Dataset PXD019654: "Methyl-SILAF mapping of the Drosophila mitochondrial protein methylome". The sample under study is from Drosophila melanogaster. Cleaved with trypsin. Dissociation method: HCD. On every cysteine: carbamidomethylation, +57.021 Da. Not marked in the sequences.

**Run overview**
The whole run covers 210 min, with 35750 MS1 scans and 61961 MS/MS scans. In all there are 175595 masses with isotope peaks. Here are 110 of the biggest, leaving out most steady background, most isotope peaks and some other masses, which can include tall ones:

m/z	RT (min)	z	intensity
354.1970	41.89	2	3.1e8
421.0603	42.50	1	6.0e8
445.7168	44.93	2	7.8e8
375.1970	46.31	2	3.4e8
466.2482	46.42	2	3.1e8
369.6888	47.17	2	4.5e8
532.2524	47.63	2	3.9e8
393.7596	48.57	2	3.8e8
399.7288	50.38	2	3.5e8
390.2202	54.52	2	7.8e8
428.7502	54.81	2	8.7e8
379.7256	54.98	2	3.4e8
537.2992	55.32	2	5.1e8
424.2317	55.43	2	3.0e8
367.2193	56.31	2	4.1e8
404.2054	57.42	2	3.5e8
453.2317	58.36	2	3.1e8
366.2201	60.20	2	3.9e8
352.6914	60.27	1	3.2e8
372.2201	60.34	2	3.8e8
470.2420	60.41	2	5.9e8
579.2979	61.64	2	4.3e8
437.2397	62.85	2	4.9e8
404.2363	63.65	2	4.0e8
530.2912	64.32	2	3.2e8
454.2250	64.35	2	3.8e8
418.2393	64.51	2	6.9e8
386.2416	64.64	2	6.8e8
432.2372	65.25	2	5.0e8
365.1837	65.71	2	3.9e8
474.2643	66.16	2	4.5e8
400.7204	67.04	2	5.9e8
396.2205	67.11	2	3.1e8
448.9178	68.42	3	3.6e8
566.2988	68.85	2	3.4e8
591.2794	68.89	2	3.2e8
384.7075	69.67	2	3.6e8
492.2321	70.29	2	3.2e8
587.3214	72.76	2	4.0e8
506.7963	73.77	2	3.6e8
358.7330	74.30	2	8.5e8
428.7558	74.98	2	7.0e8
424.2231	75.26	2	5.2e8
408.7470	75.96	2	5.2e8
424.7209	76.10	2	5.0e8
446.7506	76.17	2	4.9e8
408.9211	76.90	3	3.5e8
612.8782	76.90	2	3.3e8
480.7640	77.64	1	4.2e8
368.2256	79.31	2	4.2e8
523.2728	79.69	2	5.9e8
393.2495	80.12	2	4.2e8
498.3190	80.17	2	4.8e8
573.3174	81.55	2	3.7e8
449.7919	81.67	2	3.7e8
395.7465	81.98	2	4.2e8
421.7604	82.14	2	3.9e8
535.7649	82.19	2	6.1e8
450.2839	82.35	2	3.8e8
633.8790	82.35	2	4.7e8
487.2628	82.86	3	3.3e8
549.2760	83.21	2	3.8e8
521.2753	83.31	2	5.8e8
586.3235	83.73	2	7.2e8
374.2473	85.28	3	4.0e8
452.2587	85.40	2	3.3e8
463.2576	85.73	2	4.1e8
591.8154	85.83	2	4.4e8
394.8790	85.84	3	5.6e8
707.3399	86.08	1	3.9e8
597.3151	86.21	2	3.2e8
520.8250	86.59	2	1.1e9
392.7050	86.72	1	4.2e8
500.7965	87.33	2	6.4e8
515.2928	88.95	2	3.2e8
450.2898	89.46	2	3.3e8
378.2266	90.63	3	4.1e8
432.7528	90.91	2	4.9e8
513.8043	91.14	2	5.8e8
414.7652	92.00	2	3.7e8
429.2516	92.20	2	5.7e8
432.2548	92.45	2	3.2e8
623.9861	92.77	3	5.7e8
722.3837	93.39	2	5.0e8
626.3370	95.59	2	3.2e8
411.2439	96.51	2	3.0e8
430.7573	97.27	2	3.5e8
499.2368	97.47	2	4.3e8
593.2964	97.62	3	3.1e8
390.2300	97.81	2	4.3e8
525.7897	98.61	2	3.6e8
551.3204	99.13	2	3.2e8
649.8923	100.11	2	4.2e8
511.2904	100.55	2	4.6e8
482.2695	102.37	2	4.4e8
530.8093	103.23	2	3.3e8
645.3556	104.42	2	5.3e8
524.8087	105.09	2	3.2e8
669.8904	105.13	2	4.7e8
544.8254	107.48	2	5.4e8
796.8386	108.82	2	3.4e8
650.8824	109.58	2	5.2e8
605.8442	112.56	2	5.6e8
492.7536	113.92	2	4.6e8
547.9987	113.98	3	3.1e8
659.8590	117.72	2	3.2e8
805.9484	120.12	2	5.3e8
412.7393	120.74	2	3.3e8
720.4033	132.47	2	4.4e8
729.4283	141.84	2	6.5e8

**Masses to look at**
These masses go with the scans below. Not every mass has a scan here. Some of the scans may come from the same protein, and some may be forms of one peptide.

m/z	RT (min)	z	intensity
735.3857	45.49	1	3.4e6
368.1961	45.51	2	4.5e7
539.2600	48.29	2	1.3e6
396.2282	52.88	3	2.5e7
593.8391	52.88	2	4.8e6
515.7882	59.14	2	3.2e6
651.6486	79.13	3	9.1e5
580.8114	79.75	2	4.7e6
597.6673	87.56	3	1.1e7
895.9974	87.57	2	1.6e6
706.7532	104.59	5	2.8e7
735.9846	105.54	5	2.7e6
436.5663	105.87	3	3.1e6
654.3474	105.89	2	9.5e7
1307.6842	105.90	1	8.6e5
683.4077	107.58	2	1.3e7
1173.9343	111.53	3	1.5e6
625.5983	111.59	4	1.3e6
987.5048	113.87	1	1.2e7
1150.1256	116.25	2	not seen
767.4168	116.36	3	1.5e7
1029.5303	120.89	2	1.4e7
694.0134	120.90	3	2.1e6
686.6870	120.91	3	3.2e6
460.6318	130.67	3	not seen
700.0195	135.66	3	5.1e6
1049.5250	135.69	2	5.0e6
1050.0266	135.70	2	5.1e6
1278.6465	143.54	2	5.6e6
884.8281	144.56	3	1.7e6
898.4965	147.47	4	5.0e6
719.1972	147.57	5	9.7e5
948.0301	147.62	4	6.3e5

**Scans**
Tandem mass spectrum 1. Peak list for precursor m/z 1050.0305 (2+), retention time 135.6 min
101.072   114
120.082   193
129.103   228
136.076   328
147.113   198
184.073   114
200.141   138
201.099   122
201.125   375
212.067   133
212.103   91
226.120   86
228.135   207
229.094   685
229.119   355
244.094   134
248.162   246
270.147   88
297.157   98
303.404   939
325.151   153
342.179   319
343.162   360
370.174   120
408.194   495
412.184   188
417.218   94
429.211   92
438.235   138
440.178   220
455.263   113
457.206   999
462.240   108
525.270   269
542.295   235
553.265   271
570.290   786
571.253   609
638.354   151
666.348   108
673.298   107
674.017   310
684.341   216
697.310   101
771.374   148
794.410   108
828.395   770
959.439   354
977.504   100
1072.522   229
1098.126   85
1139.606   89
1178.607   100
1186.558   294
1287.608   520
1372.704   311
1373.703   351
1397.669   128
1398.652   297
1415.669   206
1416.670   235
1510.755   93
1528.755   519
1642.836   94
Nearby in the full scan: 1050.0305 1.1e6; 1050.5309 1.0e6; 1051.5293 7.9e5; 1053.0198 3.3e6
Proposed sequence: DINNILQTNLMGSIYCTK via the M+1 peak
How sure: high, 99%
From: FI06485p (CG7090, Q8IRN0)
Explained peaks: Q immonium = 101.07, y1-18 = 129.10, Y immonium = 136.08, y1 = 147.11, int(IN-28) = 200.14, int(NN-28) = 201.10, a2 = 201.13, int(IN) = 228.14, int(NN) = 229.09, b2 = 229.12, y2 = 248.16, b3-18 = 325.15, int(INN) = 342.18, b3 = 343.16, y3 = 408.19, a4 = 429.21, b4-17 = 440.18, int(INNI) = 455.26, b4 = 457.21, a5 = 542.30, b5-17 = 553.27, b5 = 570.29, y4 = 571.25, b6-17 = 666.35, y5 = 684.34, y6 = 771.37, b7-17 = 794.41, y7 = 828.40, y8 = 959.44, y9 = 1072.52, b10 = 1139.61, y10 = 1186.56, y11 = 1287.61, b13-17 = 1397.67, y12-17 = 1398.65, y12 = 1415.67, y12 M+1 = 1416.67, b14-17 = 1510.76, y13 = 1528.76

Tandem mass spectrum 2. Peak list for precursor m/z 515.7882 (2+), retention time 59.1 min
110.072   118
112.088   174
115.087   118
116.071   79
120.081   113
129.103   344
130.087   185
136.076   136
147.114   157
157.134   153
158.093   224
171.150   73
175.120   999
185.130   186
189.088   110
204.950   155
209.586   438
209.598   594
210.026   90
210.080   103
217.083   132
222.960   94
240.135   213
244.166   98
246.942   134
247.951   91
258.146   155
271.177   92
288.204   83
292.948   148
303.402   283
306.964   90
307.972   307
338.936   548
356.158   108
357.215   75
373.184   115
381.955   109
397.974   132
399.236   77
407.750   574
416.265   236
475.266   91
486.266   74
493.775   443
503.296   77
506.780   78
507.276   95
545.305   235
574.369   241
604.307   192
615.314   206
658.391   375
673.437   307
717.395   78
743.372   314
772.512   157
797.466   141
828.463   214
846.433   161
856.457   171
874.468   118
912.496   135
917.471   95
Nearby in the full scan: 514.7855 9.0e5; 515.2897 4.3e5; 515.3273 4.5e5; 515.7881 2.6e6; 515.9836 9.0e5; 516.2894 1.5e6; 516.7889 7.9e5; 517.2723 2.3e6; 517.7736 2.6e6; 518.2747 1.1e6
Proposed sequence: TDRLEQLR
How sure: high, 99%
From: FI06485p (CG7090, Q8IRN0)
Explained peaks: R-17 immonium = 112.09, y1-17 = 158.09, y1 = 175.12, a2 = 189.09, b2 = 217.08, y2-17 = 271.18, y2 = 288.20, b3-17 = 356.16, b3 = 373.18, y3-17 = 399.24, y6^2 = 407.75, y3 = 416.27, b4 = 486.27, precursor-18^2 = 506.78, precursor-17^2 = 507.28, y4 = 545.31, b5 = 615.31, y5 = 658.39, b6 = 743.37, y6-17 = 797.47, a7 = 828.46, b7 = 856.46, y7-17 = 912.50

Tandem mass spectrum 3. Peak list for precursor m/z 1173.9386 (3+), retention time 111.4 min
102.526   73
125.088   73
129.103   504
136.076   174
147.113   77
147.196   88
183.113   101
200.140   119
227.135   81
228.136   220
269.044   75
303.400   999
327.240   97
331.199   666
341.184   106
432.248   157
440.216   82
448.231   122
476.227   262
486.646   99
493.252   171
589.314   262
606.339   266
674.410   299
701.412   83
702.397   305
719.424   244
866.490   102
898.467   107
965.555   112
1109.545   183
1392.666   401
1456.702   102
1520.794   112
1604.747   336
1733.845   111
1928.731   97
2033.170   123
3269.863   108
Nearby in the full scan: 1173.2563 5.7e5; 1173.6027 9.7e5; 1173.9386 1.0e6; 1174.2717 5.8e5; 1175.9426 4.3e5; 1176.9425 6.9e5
Proposed sequence: QVAGHLIFVNSTAGVAGYKPDPADESLNAYTPSK via the M+2 peak
How sure: fairly high, 90%
From: FI06485p (CG7090, Q8IRN0)
Explained peaks: y1-18 = 129.10, Y immonium = 136.08, y1 = 147.11, a2 = 200.14, b2 = 228.14, y3 = 331.20, int(KPD) = 341.18, y4 = 432.25, b5-17 = 476.23, b5 = 493.25, b6-17 = 589.31, b6 = 606.34, b7-18 = 701.41, b7-17 = 702.40, b7 = 719.42, b8 = 866.49, b9 = 965.56, y10 = 1109.55, y13 = 1392.67, y28^2 = 1456.70, y15 = 1604.75

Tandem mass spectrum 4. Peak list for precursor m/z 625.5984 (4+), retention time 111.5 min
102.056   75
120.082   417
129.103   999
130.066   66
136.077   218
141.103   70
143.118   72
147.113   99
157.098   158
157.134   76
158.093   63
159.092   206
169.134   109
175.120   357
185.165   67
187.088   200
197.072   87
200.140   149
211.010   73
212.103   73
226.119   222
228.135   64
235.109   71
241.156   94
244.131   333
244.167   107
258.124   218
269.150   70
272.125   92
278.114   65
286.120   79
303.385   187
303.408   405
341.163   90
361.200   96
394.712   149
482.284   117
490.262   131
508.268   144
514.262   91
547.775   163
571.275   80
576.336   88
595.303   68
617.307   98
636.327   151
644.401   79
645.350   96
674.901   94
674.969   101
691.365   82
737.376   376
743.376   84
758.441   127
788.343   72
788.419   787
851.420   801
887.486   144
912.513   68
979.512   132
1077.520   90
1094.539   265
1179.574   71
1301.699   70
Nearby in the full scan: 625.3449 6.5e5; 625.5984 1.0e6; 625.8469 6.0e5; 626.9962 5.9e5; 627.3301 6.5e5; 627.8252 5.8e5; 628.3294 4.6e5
Proposed sequence: IKTTSINPGWVATEIVPDETKAK via the M+1 peak
How sure: fairly high, 90%
From: FI06485p (CG7090, Q8IRN0)
Explained peaks: E immonium = 102.06, y1-18 = 129.10, y1 = 147.11, W immonium = 159.09, y2-18 = 200.14, y7^2 = 394.71, y5 = 576.34, b6 = 644.40, y6 = 691.37, b7 = 758.44, y7 = 788.42, y8 = 887.49, b9 = 912.51, y12 = 1301.70

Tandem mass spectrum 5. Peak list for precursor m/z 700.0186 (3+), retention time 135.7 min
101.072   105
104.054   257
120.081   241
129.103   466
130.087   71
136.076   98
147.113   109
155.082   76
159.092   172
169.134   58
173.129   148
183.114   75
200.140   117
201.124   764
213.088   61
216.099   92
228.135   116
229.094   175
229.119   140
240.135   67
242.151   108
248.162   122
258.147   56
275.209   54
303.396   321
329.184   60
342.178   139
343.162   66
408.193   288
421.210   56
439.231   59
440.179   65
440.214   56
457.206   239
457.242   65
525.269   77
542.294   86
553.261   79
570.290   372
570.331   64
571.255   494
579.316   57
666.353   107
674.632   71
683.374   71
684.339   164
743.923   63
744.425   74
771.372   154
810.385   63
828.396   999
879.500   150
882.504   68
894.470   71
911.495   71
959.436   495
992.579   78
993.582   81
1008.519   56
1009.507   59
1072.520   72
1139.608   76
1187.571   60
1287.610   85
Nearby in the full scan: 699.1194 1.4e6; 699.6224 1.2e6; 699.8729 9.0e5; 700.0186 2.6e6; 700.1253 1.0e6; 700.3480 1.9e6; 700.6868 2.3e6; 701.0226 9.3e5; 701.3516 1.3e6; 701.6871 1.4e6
Proposed sequence: DINNILQTNLMGSIYCTK
How sure: high, 99%
From: FI06485p (CG7090, Q8IRN0)
Explained peaks: Q immonium = 101.07, M immonium = 104.05, y1-18 = 129.10, y1-17 = 130.09, Y immonium = 136.08, y1 = 147.11, int(IN-28) = 200.14, a2 = 201.12, int(TN) = 216.10, int(IN) = 228.14, int(NN) = 229.09, b2 = 229.12, int(GSI-18) = 240.14, int(LQ) = 242.15, y2 = 248.16, int(GSI) = 258.15, int(TNL) = 329.18, int(INN) = 342.18, b3 = 343.16, y3 = 408.19, int(GSIY) = 421.21, b4-17 = 440.18, b4 = 457.21, int(LQTN) = 457.24, a5 = 542.29, b5-17 = 553.26, b5 = 570.29, y4 = 571.26, b6-17 = 666.35, b6 = 683.37, y5 = 684.34, y6 = 771.37, y7-18 = 810.39, y7 = 828.40, b8-18 = 894.47, y8 = 959.44, b9-18 = 1008.52, b9-17 = 1009.51, y9 = 1072.52, b10 = 1139.61, y11 = 1287.61

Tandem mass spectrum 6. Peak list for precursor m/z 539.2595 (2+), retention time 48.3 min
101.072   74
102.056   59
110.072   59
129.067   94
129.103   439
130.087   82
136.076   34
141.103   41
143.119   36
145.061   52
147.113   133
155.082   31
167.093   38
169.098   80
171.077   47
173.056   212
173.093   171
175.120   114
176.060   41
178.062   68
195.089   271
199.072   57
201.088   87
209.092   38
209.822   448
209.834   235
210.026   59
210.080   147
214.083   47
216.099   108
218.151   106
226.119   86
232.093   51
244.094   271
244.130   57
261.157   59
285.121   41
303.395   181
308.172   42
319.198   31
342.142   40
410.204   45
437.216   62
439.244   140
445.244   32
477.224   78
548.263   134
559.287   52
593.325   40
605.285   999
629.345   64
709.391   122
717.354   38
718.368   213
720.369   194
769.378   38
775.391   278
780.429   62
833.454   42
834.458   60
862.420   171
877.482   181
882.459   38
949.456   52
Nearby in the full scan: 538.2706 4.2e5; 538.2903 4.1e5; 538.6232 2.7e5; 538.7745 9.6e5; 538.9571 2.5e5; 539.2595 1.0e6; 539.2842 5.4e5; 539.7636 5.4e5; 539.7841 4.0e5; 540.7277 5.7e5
Proposed sequence: GASSGIGAACAR
How sure: high, 99%
From: FI06485p (CG7090, Q8IRN0)
Explained peaks: a2 = 101.07, b2 = 129.07, y1 = 175.12, int(SSG-18) = 214.08, b3 = 216.10, int(SSG) = 232.09, b4-18 = 285.12, b5-18 = 342.14, y4 = 477.22, y5 = 548.26, y6 = 605.29, y7 = 718.37, y8 = 775.39, y9 = 862.42, y10 = 949.46

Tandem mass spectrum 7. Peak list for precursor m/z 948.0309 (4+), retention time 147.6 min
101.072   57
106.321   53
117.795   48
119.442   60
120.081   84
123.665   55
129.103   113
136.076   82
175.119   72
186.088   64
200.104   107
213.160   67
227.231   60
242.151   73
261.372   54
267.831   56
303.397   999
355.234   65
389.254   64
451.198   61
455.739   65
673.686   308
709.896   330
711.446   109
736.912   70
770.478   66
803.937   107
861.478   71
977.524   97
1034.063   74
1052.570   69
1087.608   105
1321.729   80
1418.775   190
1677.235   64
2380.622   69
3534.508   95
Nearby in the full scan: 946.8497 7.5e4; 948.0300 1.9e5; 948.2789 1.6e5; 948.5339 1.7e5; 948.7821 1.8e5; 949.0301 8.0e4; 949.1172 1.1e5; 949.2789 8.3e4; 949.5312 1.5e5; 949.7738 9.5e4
Proposed sequence: AKLGEVILQADDVAQAVLYALSTPPHTQVEQITLR via the M+1 peak
How sure: fairly high, 90%
From: FI06485p (CG7090, Q8IRN0)
Explained peaks: Q immonium = 101.07, Y immonium = 136.08, y1 = 175.12, int(ILQ) = 355.23, y3 = 389.25, y12^2 = 709.90, b7 = 711.45, y14^2 = 803.94, b17^2 = 861.48, y17^2 = 977.52, y18^2 = 1034.06, y9 = 1087.61, y11 = 1321.73, y12 = 1418.78

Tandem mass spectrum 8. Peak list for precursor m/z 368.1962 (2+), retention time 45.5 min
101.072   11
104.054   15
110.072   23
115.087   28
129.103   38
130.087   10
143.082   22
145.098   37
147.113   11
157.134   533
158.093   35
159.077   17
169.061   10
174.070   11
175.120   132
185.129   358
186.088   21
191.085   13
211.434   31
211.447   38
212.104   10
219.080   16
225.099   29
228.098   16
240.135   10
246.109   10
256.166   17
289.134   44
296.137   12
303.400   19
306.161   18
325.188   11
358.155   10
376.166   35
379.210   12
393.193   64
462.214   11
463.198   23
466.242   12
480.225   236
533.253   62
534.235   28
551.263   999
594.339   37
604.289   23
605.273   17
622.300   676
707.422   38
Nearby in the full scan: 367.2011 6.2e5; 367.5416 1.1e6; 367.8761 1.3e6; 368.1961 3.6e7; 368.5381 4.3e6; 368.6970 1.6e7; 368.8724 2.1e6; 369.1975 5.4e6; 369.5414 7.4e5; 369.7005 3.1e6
Proposed sequence: LAASSMR
How sure: high, 99%
From: FI06485p (CG7090, Q8IRN0)
Explained peaks: M immonium = 104.05, int(AA-28) = 115.09, int(AA) = 143.08, a2 = 157.13, y1-17 = 158.09, int(AS) = 159.08, y1 = 175.12, b2 = 185.13, int(SM-28) = 191.09, int(SM) = 219.08, int(ASS-18) = 228.10, int(ASS) = 246.11, b3 = 256.17, y2-17 = 289.13, y2 = 306.16, b4-18 = 325.19, y3-17 = 376.17, y3 = 393.19, y4-18 = 462.21, y4-17 = 463.20, y4 = 480.23, y5-18 = 533.25, y5-17 = 534.24, y5 = 551.26, y6-18 = 604.29, y6-17 = 605.27, y6 = 622.30

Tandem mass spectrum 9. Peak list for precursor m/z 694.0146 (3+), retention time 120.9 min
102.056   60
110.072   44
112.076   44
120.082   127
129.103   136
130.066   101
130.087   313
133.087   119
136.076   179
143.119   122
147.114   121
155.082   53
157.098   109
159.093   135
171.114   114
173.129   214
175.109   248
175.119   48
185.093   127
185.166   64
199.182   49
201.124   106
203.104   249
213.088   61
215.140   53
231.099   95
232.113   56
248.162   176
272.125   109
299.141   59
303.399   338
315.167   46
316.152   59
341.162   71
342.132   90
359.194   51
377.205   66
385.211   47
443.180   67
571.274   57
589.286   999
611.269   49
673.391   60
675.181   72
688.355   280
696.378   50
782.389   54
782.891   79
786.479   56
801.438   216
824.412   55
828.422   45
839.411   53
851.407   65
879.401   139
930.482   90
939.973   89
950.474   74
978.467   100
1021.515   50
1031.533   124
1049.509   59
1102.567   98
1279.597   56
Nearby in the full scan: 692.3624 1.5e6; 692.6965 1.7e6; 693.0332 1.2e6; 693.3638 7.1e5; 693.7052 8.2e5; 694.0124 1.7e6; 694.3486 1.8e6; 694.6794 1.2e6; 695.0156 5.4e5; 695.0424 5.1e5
Proposed sequence: none found

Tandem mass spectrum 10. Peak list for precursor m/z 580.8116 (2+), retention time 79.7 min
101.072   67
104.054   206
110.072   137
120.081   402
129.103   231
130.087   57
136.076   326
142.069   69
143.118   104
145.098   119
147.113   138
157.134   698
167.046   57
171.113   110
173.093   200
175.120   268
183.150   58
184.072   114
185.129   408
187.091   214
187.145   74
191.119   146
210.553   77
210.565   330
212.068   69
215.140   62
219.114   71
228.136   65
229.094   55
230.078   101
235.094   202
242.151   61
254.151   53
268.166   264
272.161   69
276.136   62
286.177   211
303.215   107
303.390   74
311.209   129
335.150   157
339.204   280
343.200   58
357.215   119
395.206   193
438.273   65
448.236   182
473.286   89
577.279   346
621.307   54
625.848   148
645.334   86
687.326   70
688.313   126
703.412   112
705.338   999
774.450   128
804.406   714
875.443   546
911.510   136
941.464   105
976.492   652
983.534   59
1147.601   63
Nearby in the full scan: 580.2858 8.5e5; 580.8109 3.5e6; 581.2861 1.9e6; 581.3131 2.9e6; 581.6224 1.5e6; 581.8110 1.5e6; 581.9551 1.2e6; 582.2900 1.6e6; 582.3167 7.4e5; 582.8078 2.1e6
Proposed sequence: ALTAVQEICR
How sure: high, 99%
From: FI06485p (CG7090, Q8IRN0)
Explained peaks: Q immonium = 101.07, int(AV-28) = 143.12, int(TA-28) = 145.10, a2 = 157.13, int(AV) = 171.11, int(TA) = 173.09, y1 = 175.12, b2 = 185.13, int(LT-28) = 187.15, int(LT) = 215.14, int(VQ) = 228.14, int(TAV-18) = 254.15, b3-18 = 268.17, int(TAV) = 272.16, b3 = 286.18, y2 = 335.15, b4-18 = 339.20, b4 = 357.22, b5-18 = 438.27, y3 = 448.24, y4 = 577.28, y5-18 = 687.33, y5-17 = 688.31, y5 = 705.34, y6 = 804.41, y7 = 875.44, y8 = 976.49

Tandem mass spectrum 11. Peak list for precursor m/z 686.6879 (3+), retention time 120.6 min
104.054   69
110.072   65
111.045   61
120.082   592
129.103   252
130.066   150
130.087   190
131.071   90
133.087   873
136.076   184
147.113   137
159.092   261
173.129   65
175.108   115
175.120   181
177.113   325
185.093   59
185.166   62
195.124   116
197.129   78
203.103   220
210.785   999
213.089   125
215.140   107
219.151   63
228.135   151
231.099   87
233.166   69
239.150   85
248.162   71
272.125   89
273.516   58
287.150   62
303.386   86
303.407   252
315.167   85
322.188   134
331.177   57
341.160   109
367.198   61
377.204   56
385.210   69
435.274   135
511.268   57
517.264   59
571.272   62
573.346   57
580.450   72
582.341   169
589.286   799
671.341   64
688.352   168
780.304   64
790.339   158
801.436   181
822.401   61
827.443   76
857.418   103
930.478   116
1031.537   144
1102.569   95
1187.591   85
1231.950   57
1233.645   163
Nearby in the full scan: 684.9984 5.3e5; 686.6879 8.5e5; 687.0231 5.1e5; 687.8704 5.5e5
Proposed sequence: TTSINPGWVATEIVPDETK
How sure: high, 99%
From: FI06485p (CG7090, Q8IRN0)
Explained peaks: y1-18 = 129.10, y1-17 = 130.09, y1 = 147.11, W immonium = 159.09, a2 = 175.11, b2-18 = 185.09, b2 = 203.10, y2 = 248.16, b3-18 = 272.13, int(SIN) = 315.17, int(PGW) = 341.16, y3 = 377.20, b4-18 = 385.21, int(PGWVA) = 511.27, b5 = 517.26, y5-18 = 571.27, y5 = 589.29, b7 = 671.34, y6 = 688.35, y7 = 801.44, b8 = 857.42, y8 = 930.48, y9 = 1031.54, y10 = 1102.57

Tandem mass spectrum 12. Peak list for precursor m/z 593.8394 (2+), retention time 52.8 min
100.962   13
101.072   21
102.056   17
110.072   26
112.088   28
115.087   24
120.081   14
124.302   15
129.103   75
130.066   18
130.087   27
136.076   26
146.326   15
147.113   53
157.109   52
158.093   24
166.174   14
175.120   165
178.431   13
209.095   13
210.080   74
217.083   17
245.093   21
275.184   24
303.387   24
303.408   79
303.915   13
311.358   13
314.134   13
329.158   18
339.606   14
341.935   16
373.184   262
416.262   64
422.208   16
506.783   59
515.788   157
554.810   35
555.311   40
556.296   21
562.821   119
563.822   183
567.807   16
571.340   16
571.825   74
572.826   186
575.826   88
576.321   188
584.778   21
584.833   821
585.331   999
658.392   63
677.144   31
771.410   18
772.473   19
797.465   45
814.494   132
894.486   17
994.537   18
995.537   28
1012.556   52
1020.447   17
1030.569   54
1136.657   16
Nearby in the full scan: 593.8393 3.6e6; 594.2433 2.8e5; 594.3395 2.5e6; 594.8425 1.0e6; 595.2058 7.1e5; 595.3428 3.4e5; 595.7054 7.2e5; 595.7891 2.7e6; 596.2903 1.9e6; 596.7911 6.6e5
Compared with scan 2, this peptide measures about 156.10 Da heavier. The peaks in common include that scan's y1, y3 and y5. Moved by the same mass: that scan's b2 to 373.18 (b3 here), b5 to 771.41 (b6 here), b7 to 1012.56 (b8 here).
Proposed sequence: RTDRLEQLR
How sure: high, 98%
From: FI06485p (CG7090, Q8IRN0)
Explained peaks: Q immonium = 101.07, E immonium = 102.06, R-17 immonium = 112.09, y1-18 = 157.11, y1-17 = 158.09, y1 = 175.12, int(TD) = 217.08, b3 = 373.18, y3 = 416.26, b8^2 = 506.78, y8^2 = 515.79, precursor-18^2 = 584.83, precursor-17^2 = 585.33, y5 = 658.39, b6 = 771.41, y6-17 = 797.47, y6 = 814.49, b8-17 = 995.54, b8 = 1012.56, y8 = 1030.57

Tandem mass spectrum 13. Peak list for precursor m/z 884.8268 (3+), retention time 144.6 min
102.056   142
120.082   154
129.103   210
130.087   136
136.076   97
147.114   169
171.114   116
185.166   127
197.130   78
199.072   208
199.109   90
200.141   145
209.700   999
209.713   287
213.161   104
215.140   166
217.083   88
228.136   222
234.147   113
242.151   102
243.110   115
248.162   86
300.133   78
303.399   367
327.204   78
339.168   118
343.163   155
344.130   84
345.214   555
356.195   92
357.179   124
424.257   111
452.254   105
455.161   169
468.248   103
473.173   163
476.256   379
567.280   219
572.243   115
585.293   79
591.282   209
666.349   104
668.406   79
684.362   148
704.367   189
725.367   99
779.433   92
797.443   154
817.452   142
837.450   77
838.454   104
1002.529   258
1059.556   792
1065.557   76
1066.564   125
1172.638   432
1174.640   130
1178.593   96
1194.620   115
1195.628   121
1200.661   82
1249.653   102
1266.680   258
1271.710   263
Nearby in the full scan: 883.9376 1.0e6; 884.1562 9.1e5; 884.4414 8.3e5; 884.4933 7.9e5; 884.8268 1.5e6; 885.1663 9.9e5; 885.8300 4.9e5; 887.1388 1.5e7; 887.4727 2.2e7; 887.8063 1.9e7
Proposed sequence: ELGGIDVLINNAGIVLGGQLIDMPTK via the M+2 peak
How sure: fairly high, 95%
From: FI06485p (CG7090, Q8IRN0)
Explained peaks: a1 = 102.06, y1-18 = 129.10, y1-17 = 130.09, y1 = 147.11, int(LG) = 171.11, int(VL-28) = 185.17, int(PT) = 199.11, int(IN-28) = 200.14, int(VL) = 213.16, a2 = 215.14, int(IN) = 228.14, int(QL) = 242.15, int(NAG) = 243.11, y2 = 248.16, int(NNA) = 300.13, y3-18 = 327.20, b4-18 = 339.17, int(GGID) = 343.16, int(DMP) = 344.13, y3 = 345.21, int(NAGI) = 356.20, b4 = 357.18, b5-18 = 452.25, y4 = 476.26, b6-18 = 567.28, b6 = 585.29, y5 = 591.28, b7-18 = 666.35, b7 = 684.36, y6 = 704.37, b8-18 = 779.43, b8 = 797.44, y7 = 817.45, y9 = 1002.53, y10 = 1059.56, y11 = 1172.64, b13-17 = 1249.65, b13 = 1266.68, y12 = 1271.71

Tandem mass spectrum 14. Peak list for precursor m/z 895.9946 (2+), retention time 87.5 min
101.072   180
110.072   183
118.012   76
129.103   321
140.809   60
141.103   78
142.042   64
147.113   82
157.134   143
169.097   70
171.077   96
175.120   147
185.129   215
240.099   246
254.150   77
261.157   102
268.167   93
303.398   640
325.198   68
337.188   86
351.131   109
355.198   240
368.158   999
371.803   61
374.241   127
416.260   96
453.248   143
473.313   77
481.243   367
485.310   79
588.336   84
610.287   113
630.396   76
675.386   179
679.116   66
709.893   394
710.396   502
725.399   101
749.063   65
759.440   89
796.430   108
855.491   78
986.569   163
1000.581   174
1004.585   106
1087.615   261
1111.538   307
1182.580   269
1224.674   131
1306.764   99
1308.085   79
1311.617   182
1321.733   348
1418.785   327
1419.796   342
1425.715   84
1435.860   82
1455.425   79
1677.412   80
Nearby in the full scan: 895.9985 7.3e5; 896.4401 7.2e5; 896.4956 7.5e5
Proposed sequence: ALSTPPHTQVEQITLR
How sure: high, 99%
From: FI06485p (CG7090, Q8IRN0)
Explained peaks: Q immonium = 101.07, H immonium = 110.07, a2 = 157.13, y1 = 175.12, b2 = 185.13, b3-18 = 254.15, b4-18 = 355.20, y4-17 = 485.31, y5 = 630.40, y12^2 = 709.89, y12^2 M+1 = 710.40, y6 = 759.44, y8 = 986.57, y9 = 1087.62, y10 = 1224.67, y11 = 1321.73, y12 = 1418.79, y12 M+1 = 1419.80

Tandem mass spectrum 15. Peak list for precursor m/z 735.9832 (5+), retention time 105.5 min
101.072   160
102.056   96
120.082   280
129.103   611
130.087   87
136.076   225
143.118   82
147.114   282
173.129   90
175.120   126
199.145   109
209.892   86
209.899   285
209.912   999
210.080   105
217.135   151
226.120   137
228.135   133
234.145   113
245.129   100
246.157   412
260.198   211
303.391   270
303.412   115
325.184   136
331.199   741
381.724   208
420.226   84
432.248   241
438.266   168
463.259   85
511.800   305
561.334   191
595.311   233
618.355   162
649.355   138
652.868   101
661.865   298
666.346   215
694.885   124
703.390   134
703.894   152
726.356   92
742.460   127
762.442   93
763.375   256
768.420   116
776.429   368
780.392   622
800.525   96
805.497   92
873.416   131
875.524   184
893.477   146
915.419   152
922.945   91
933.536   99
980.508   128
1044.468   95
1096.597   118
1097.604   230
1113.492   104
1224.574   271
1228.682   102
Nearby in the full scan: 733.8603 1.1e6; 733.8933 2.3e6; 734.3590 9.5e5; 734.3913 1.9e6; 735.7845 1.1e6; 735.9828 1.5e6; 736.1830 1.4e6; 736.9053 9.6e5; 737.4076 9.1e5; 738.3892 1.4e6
Proposed sequence: RQVAGHLIFVNSTAGVAGYKPDPADESLNAYTPSK via the M+2 peak
How sure: high, 99%
From: FI06485p (CG7090, Q8IRN0)
Explained peaks: Q immonium = 101.07, E immonium = 102.06, F immonium = 120.08, y1-18 = 129.10, y1-17 = 130.09, Y immonium = 136.08, y1 = 147.11, int(QV) = 228.14, y2 = 234.15, b6^2 = 325.18, y3 = 331.20, b7^2 = 381.72, int(AGYK) = 420.23, y4 = 432.25, b8^2 = 438.27, b9^2 = 511.80, b10^2 = 561.33, y5 = 595.31, b11^2 = 618.36, b6 = 649.36, b12-18^2 = 652.87, y6 = 666.35, b13-18^2 = 703.39, b13-18^2 M+1 = 703.89, b7 = 762.44, b15^2 = 776.43, y7 = 780.39, b8 = 875.52, y8 = 893.48, y9 = 980.51, y11 = 1224.57

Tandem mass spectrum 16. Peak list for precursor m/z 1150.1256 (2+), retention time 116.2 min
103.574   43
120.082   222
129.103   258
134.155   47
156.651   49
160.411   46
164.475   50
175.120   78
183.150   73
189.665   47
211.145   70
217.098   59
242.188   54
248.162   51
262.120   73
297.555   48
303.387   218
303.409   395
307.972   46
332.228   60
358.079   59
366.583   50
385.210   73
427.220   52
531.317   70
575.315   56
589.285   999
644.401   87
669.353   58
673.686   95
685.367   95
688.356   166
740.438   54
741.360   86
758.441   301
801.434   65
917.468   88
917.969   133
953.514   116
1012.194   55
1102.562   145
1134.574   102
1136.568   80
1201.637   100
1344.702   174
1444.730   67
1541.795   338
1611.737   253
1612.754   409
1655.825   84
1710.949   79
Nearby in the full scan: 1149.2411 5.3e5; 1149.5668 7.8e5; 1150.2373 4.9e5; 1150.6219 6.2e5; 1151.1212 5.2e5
Relative to scan 11, the neutral mass is about 241.19 Da heavier. The peaks in common include scan 11's y2, y5, y6, y7 and y10. Shifted by that mass: that scan's b5 to 758.44 (b7 here).
Proposed sequence: IKTTSINPGWVATEIVPDETK
How sure: fairly high, 90%
From: FI06485p (CG7090, Q8IRN0)
Explained peaks: y1-18 = 129.10, b2 = 242.19, y2 = 248.16, b5 = 531.32, y5 = 589.29, b6 = 644.40, y6 = 688.36, b7-18 = 740.44, b7 = 758.44, y7 = 801.43, b18-17^2 = 953.51, y10 = 1102.56, y11 = 1201.64, y13 = 1444.73, y14 = 1541.80, y15 = 1655.83, b16 = 1710.95

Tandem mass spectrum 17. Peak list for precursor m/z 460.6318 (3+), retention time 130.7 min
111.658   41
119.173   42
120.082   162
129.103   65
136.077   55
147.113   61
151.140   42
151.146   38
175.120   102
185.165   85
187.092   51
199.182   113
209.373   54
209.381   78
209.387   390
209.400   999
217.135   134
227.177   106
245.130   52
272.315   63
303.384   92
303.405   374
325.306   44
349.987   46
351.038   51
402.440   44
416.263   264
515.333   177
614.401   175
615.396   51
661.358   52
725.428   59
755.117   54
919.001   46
Proposed sequence: LLVAAGLQVVGLAR
How sure: fairly high, 90%
From: FI06485p (CG7090, Q8IRN0)
Explained peaks: y1 = 175.12, a2 = 199.18, b2 = 227.18, y4 = 416.26, y5 = 515.33, y6 = 614.40, y7-17 = 725.43

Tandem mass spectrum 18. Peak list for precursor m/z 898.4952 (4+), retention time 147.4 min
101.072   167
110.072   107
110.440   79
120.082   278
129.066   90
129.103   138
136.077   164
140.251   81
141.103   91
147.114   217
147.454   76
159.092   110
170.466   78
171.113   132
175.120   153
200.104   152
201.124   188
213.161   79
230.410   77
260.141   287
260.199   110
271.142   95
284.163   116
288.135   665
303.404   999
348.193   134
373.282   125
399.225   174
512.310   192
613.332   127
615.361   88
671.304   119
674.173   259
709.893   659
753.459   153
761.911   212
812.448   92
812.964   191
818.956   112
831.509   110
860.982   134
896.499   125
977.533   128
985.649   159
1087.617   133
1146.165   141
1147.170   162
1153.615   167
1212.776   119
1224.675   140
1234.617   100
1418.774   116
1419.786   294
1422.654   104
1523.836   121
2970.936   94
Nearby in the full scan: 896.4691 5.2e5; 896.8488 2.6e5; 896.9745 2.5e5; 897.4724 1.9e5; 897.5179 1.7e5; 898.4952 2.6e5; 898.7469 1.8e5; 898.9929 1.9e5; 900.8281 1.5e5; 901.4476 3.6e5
Proposed sequence: LGEVILQADDVAQAVLYALSTPPHTQVEQITLR via the M+2 peak
How sure: fairly high, 90%
From: FI06485p (CG7090, Q8IRN0)
Explained peaks: Q immonium = 101.07, H immonium = 110.07, Y immonium = 136.08, b2 = 171.11, y1 = 175.12, int(AQA) = 271.14, int(LYA) = 348.19, b4 = 399.23, b5 = 512.31, y12^2 = 709.89, b7 = 753.46, y17^2 = 977.53, y9 = 1087.62, b11 = 1153.62, y10 = 1224.68, y12 = 1418.77, y12 M+1 = 1419.79

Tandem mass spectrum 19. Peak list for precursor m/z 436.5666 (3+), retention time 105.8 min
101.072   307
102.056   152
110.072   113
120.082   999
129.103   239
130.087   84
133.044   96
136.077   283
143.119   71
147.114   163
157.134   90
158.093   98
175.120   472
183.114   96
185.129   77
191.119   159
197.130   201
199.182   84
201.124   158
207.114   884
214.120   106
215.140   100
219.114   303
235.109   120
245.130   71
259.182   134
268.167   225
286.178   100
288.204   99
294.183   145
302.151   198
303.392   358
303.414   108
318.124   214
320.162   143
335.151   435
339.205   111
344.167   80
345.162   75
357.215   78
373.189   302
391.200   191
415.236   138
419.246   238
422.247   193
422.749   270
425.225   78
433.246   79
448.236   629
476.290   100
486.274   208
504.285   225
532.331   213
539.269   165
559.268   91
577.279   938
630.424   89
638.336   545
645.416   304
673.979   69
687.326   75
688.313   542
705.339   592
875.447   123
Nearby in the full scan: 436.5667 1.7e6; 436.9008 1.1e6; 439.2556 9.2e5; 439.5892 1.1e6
Against scan 10, the neutral mass is about 147.07 Da heavier. Shared peaks include that scan's y1, y2, y3, y4, y5 and y7. Shifted by that mass: that scan's b3 to 433.25 (b4 here), b4 to 504.29 (b5 here).
Proposed sequence: FALTAVQEICR
How sure: high, 98%
From: FI06485p (CG7090, Q8IRN0)
Explained peaks: Q immonium = 101.07, E immonium = 102.06, F immonium = 120.08, C(cam) immonium = 133.04, int(AL-28) = 157.13, y1-17 = 158.09, y1 = 175.12, int(AL) = 185.13, a2 = 191.12, int(LT-18) = 197.13, int(LT) = 215.14, b2 = 219.11, int(ALT-18) = 268.17, int(ALT) = 286.18, y2-17 = 318.12, y2 = 335.15, y5-18^2 = 344.17, int(ALTA) = 357.22, b4-18 = 415.24, b4 = 433.25, y3 = 448.24, a5 = 476.29, b5-18 = 486.27, b5 = 504.29, y4-18 = 559.27, y4 = 577.28, y5-18 = 687.33, y5-17 = 688.31, y5 = 705.34, y7 = 875.45

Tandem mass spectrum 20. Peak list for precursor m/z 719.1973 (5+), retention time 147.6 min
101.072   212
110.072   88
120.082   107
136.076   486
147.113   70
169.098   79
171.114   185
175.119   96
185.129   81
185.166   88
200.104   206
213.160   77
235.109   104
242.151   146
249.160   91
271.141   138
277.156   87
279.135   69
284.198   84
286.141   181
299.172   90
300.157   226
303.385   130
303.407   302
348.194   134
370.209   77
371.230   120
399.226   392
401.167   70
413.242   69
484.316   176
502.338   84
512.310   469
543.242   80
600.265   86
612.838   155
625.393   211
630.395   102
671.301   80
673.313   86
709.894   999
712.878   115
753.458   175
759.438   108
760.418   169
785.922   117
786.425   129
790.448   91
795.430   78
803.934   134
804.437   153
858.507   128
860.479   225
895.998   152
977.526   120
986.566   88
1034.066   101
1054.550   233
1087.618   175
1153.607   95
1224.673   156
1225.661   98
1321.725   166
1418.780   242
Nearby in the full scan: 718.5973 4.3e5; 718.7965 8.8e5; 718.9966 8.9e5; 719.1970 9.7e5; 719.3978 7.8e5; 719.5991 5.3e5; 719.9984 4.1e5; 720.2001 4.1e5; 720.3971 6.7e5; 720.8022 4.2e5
Proposed sequence: LGEVILQADDVAQAVLYALSTPPHTQVEQITLR via the M+3 peak
How sure: high, 98%
From: FI06485p (CG7090, Q8IRN0)
Explained peaks: Q immonium = 101.07, H immonium = 110.07, Y immonium = 136.08, b2 = 171.11, y1 = 175.12, int(AL) = 185.13, int(VI-28) = 185.17, int(QA) = 200.10, int(VI) = 213.16, int(YA) = 235.11, int(LQ) = 242.15, int(LY-28) = 249.16, int(AQA) = 271.14, int(LY) = 277.16, int(AVL) = 284.20, int(GEV) = 286.14, int(VAQ) = 299.17, b3 = 300.16, int(LYA) = 348.19, int(VAQA) = 370.21, a4 = 371.23, b4 = 399.23, int(ADDV) = 401.17, a5 = 484.32, y4 = 502.34, b5 = 512.31, y10^2 = 612.84, b6 = 625.39, y5 = 630.40, y12^2 = 709.89, b7 = 753.46, y6 = 759.44, y13^2 = 760.42, y14^2 = 803.93, y14^2 M+1 = 804.44, y7 = 858.51, y15^2 = 860.48, y16^2 = 896.00, y17^2 = 977.53, y8 = 986.57, y18^2 = 1034.07, b10 = 1054.55, y9 = 1087.62, b11 = 1153.61, y10 = 1224.67, y11 = 1321.73, y12 = 1418.78

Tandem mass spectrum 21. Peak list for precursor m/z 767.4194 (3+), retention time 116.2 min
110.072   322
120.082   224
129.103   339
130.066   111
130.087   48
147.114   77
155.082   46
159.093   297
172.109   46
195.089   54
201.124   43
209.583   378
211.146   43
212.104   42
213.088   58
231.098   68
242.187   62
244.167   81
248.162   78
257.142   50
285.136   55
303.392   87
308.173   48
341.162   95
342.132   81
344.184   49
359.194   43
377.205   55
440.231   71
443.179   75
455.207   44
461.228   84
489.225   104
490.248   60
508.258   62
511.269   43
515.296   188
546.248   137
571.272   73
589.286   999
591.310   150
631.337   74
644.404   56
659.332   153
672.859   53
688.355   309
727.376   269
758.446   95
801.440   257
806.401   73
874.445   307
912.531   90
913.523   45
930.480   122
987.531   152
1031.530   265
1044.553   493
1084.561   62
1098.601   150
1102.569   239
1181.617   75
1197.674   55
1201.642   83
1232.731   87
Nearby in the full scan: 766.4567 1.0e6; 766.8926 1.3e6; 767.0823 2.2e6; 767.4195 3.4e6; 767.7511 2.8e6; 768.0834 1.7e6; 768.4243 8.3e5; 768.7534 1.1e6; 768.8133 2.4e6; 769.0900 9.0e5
Proposed sequence: IKTTSINPGWVATEIVPDETK via the M+1 peak
How sure: high, 99%
From: FI06485p (CG7090, Q8IRN0)
Explained peaks: y1-18 = 129.10, y1-17 = 130.09, y1 = 147.11, int(PG) = 155.08, W immonium = 159.09, int(SI) = 201.12, int(NP) = 212.10, int(PD) = 213.09, int(TE) = 231.10, b2 = 242.19, y2 = 248.16, int(PGW) = 341.16, int(PDE) = 342.13, int(TEI) = 344.18, y3-18 = 359.19, y3 = 377.21, int(PGWV) = 440.23, int(PDET) = 443.18, int(NPGW) = 455.21, int(PGWVA) = 511.27, y5-18 = 571.27, y5 = 589.29, b6 = 644.40, y6 = 688.36, b7 = 758.45, y7 = 801.44, y8 = 930.48, y9 = 1031.53, y10-18 = 1084.56, b10 = 1098.60, y10 = 1102.57, b11 = 1197.67, y11 = 1201.64

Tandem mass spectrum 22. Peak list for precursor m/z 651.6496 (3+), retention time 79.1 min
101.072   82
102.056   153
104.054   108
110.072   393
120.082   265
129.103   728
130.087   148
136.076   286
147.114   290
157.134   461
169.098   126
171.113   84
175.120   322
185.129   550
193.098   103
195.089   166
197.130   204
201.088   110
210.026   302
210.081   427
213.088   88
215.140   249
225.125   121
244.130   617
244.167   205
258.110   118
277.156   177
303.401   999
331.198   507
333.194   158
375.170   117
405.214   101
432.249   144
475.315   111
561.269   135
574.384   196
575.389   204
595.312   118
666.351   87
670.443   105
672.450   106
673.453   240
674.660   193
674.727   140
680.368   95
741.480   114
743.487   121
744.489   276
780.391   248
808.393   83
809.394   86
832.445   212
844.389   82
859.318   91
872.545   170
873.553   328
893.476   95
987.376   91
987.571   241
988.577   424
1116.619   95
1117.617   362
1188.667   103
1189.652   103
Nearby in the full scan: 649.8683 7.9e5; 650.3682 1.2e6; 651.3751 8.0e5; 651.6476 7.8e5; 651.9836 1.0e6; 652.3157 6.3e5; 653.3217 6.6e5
Proposed sequence: GYKPDPADESLNAYTPSK
How sure: high, 99%
From: FI06485p (CG7090, Q8IRN0)
Explained peaks: E immonium = 102.06, y1-18 = 129.10, y1-17 = 130.09, Y immonium = 136.08, y1 = 147.11, a2 = 193.10, y3 = 331.20, y4 = 432.25, b5 = 561.27, y5 = 595.31, y6 = 666.35, y7 = 780.39, b8 = 844.39, y8 = 893.48

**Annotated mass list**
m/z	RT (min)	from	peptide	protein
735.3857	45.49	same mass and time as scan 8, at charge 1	LAASSMR	FI06485p (Q8IRN0)
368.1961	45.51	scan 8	LAASSMR	FI06485p (Q8IRN0)
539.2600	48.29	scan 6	GASSGIGAACAR	FI06485p (Q8IRN0)
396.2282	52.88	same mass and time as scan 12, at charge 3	RTDRLEQLR	FI06485p (Q8IRN0)
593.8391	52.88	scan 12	RTDRLEQLR	FI06485p (Q8IRN0)
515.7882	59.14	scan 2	TDRLEQLR	FI06485p (Q8IRN0)
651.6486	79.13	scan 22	GYKPDPADESLNAYTPSK	FI06485p (Q8IRN0)
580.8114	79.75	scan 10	ALTAVQEICR	FI06485p (Q8IRN0)
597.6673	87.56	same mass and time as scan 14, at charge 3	ALSTPPHTQVEQITLR	FI06485p (Q8IRN0)
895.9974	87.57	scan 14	ALSTPPHTQVEQITLR	FI06485p (Q8IRN0)
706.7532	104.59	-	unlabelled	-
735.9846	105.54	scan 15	RQVAGHLIFVNSTAGVAGYKPDPADESLNAYTPSK via the M+2 peak	FI06485p (Q8IRN0)
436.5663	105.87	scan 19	FALTAVQEICR	FI06485p (Q8IRN0)
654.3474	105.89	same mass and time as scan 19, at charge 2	FALTAVQEICR	FI06485p (Q8IRN0)
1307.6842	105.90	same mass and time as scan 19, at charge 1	FALTAVQEICR	FI06485p (Q8IRN0)
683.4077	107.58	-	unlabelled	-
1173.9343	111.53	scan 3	QVAGHLIFVNSTAGVAGYKPDPADESLNAYTPSK via the M+2 peak	FI06485p (Q8IRN0)
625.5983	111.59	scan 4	IKTTSINPGWVATEIVPDETKAK via the M+1 peak	FI06485p (Q8IRN0)
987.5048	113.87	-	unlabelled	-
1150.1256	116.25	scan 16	IKTTSINPGWVATEIVPDETK	FI06485p (Q8IRN0)
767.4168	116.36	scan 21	IKTTSINPGWVATEIVPDETK via the M+1 peak	FI06485p (Q8IRN0)
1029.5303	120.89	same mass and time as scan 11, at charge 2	TTSINPGWVATEIVPDETK	FI06485p (Q8IRN0)
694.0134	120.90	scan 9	unlabelled	-
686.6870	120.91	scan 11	TTSINPGWVATEIVPDETK	FI06485p (Q8IRN0)
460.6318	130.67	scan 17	LLVAAGLQVVGLAR	FI06485p (Q8IRN0)
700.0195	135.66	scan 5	DINNILQTNLMGSIYCTK	FI06485p (Q8IRN0)
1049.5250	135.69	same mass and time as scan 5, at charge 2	DINNILQTNLMGSIYCTK	FI06485p (Q8IRN0)
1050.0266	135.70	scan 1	DINNILQTNLMGSIYCTK via the M+1 peak	FI06485p (Q8IRN0)
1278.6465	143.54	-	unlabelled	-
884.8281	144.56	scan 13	ELGGIDVLINNAGIVLGGQLIDMPTK via the M+2 peak	FI06485p (Q8IRN0)
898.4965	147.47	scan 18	LGEVILQADDVAQAVLYALSTPPHTQVEQITLR via the M+2 peak	FI06485p (Q8IRN0)
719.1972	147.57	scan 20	LGEVILQADDVAQAVLYALSTPPHTQVEQITLR via the M+3 peak	FI06485p (Q8IRN0)
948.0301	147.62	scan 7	AKLGEVILQADDVAQAVLYALSTPPHTQVEQITLR via the M+1 peak	FI06485p (Q8IRN0)

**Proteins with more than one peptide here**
- Scans 1, 2, 3, 4, 5, 6, 7, 8, 10, 11, 12, 13, 14, 15, 16, 17, 18, 19, 20, 21 and 22: 18 peptides of FI06485p (CG7090, Q8IRN0). These scans cover residues 13-47, 81-131, 133-178 and 188-243 of its 249 residues.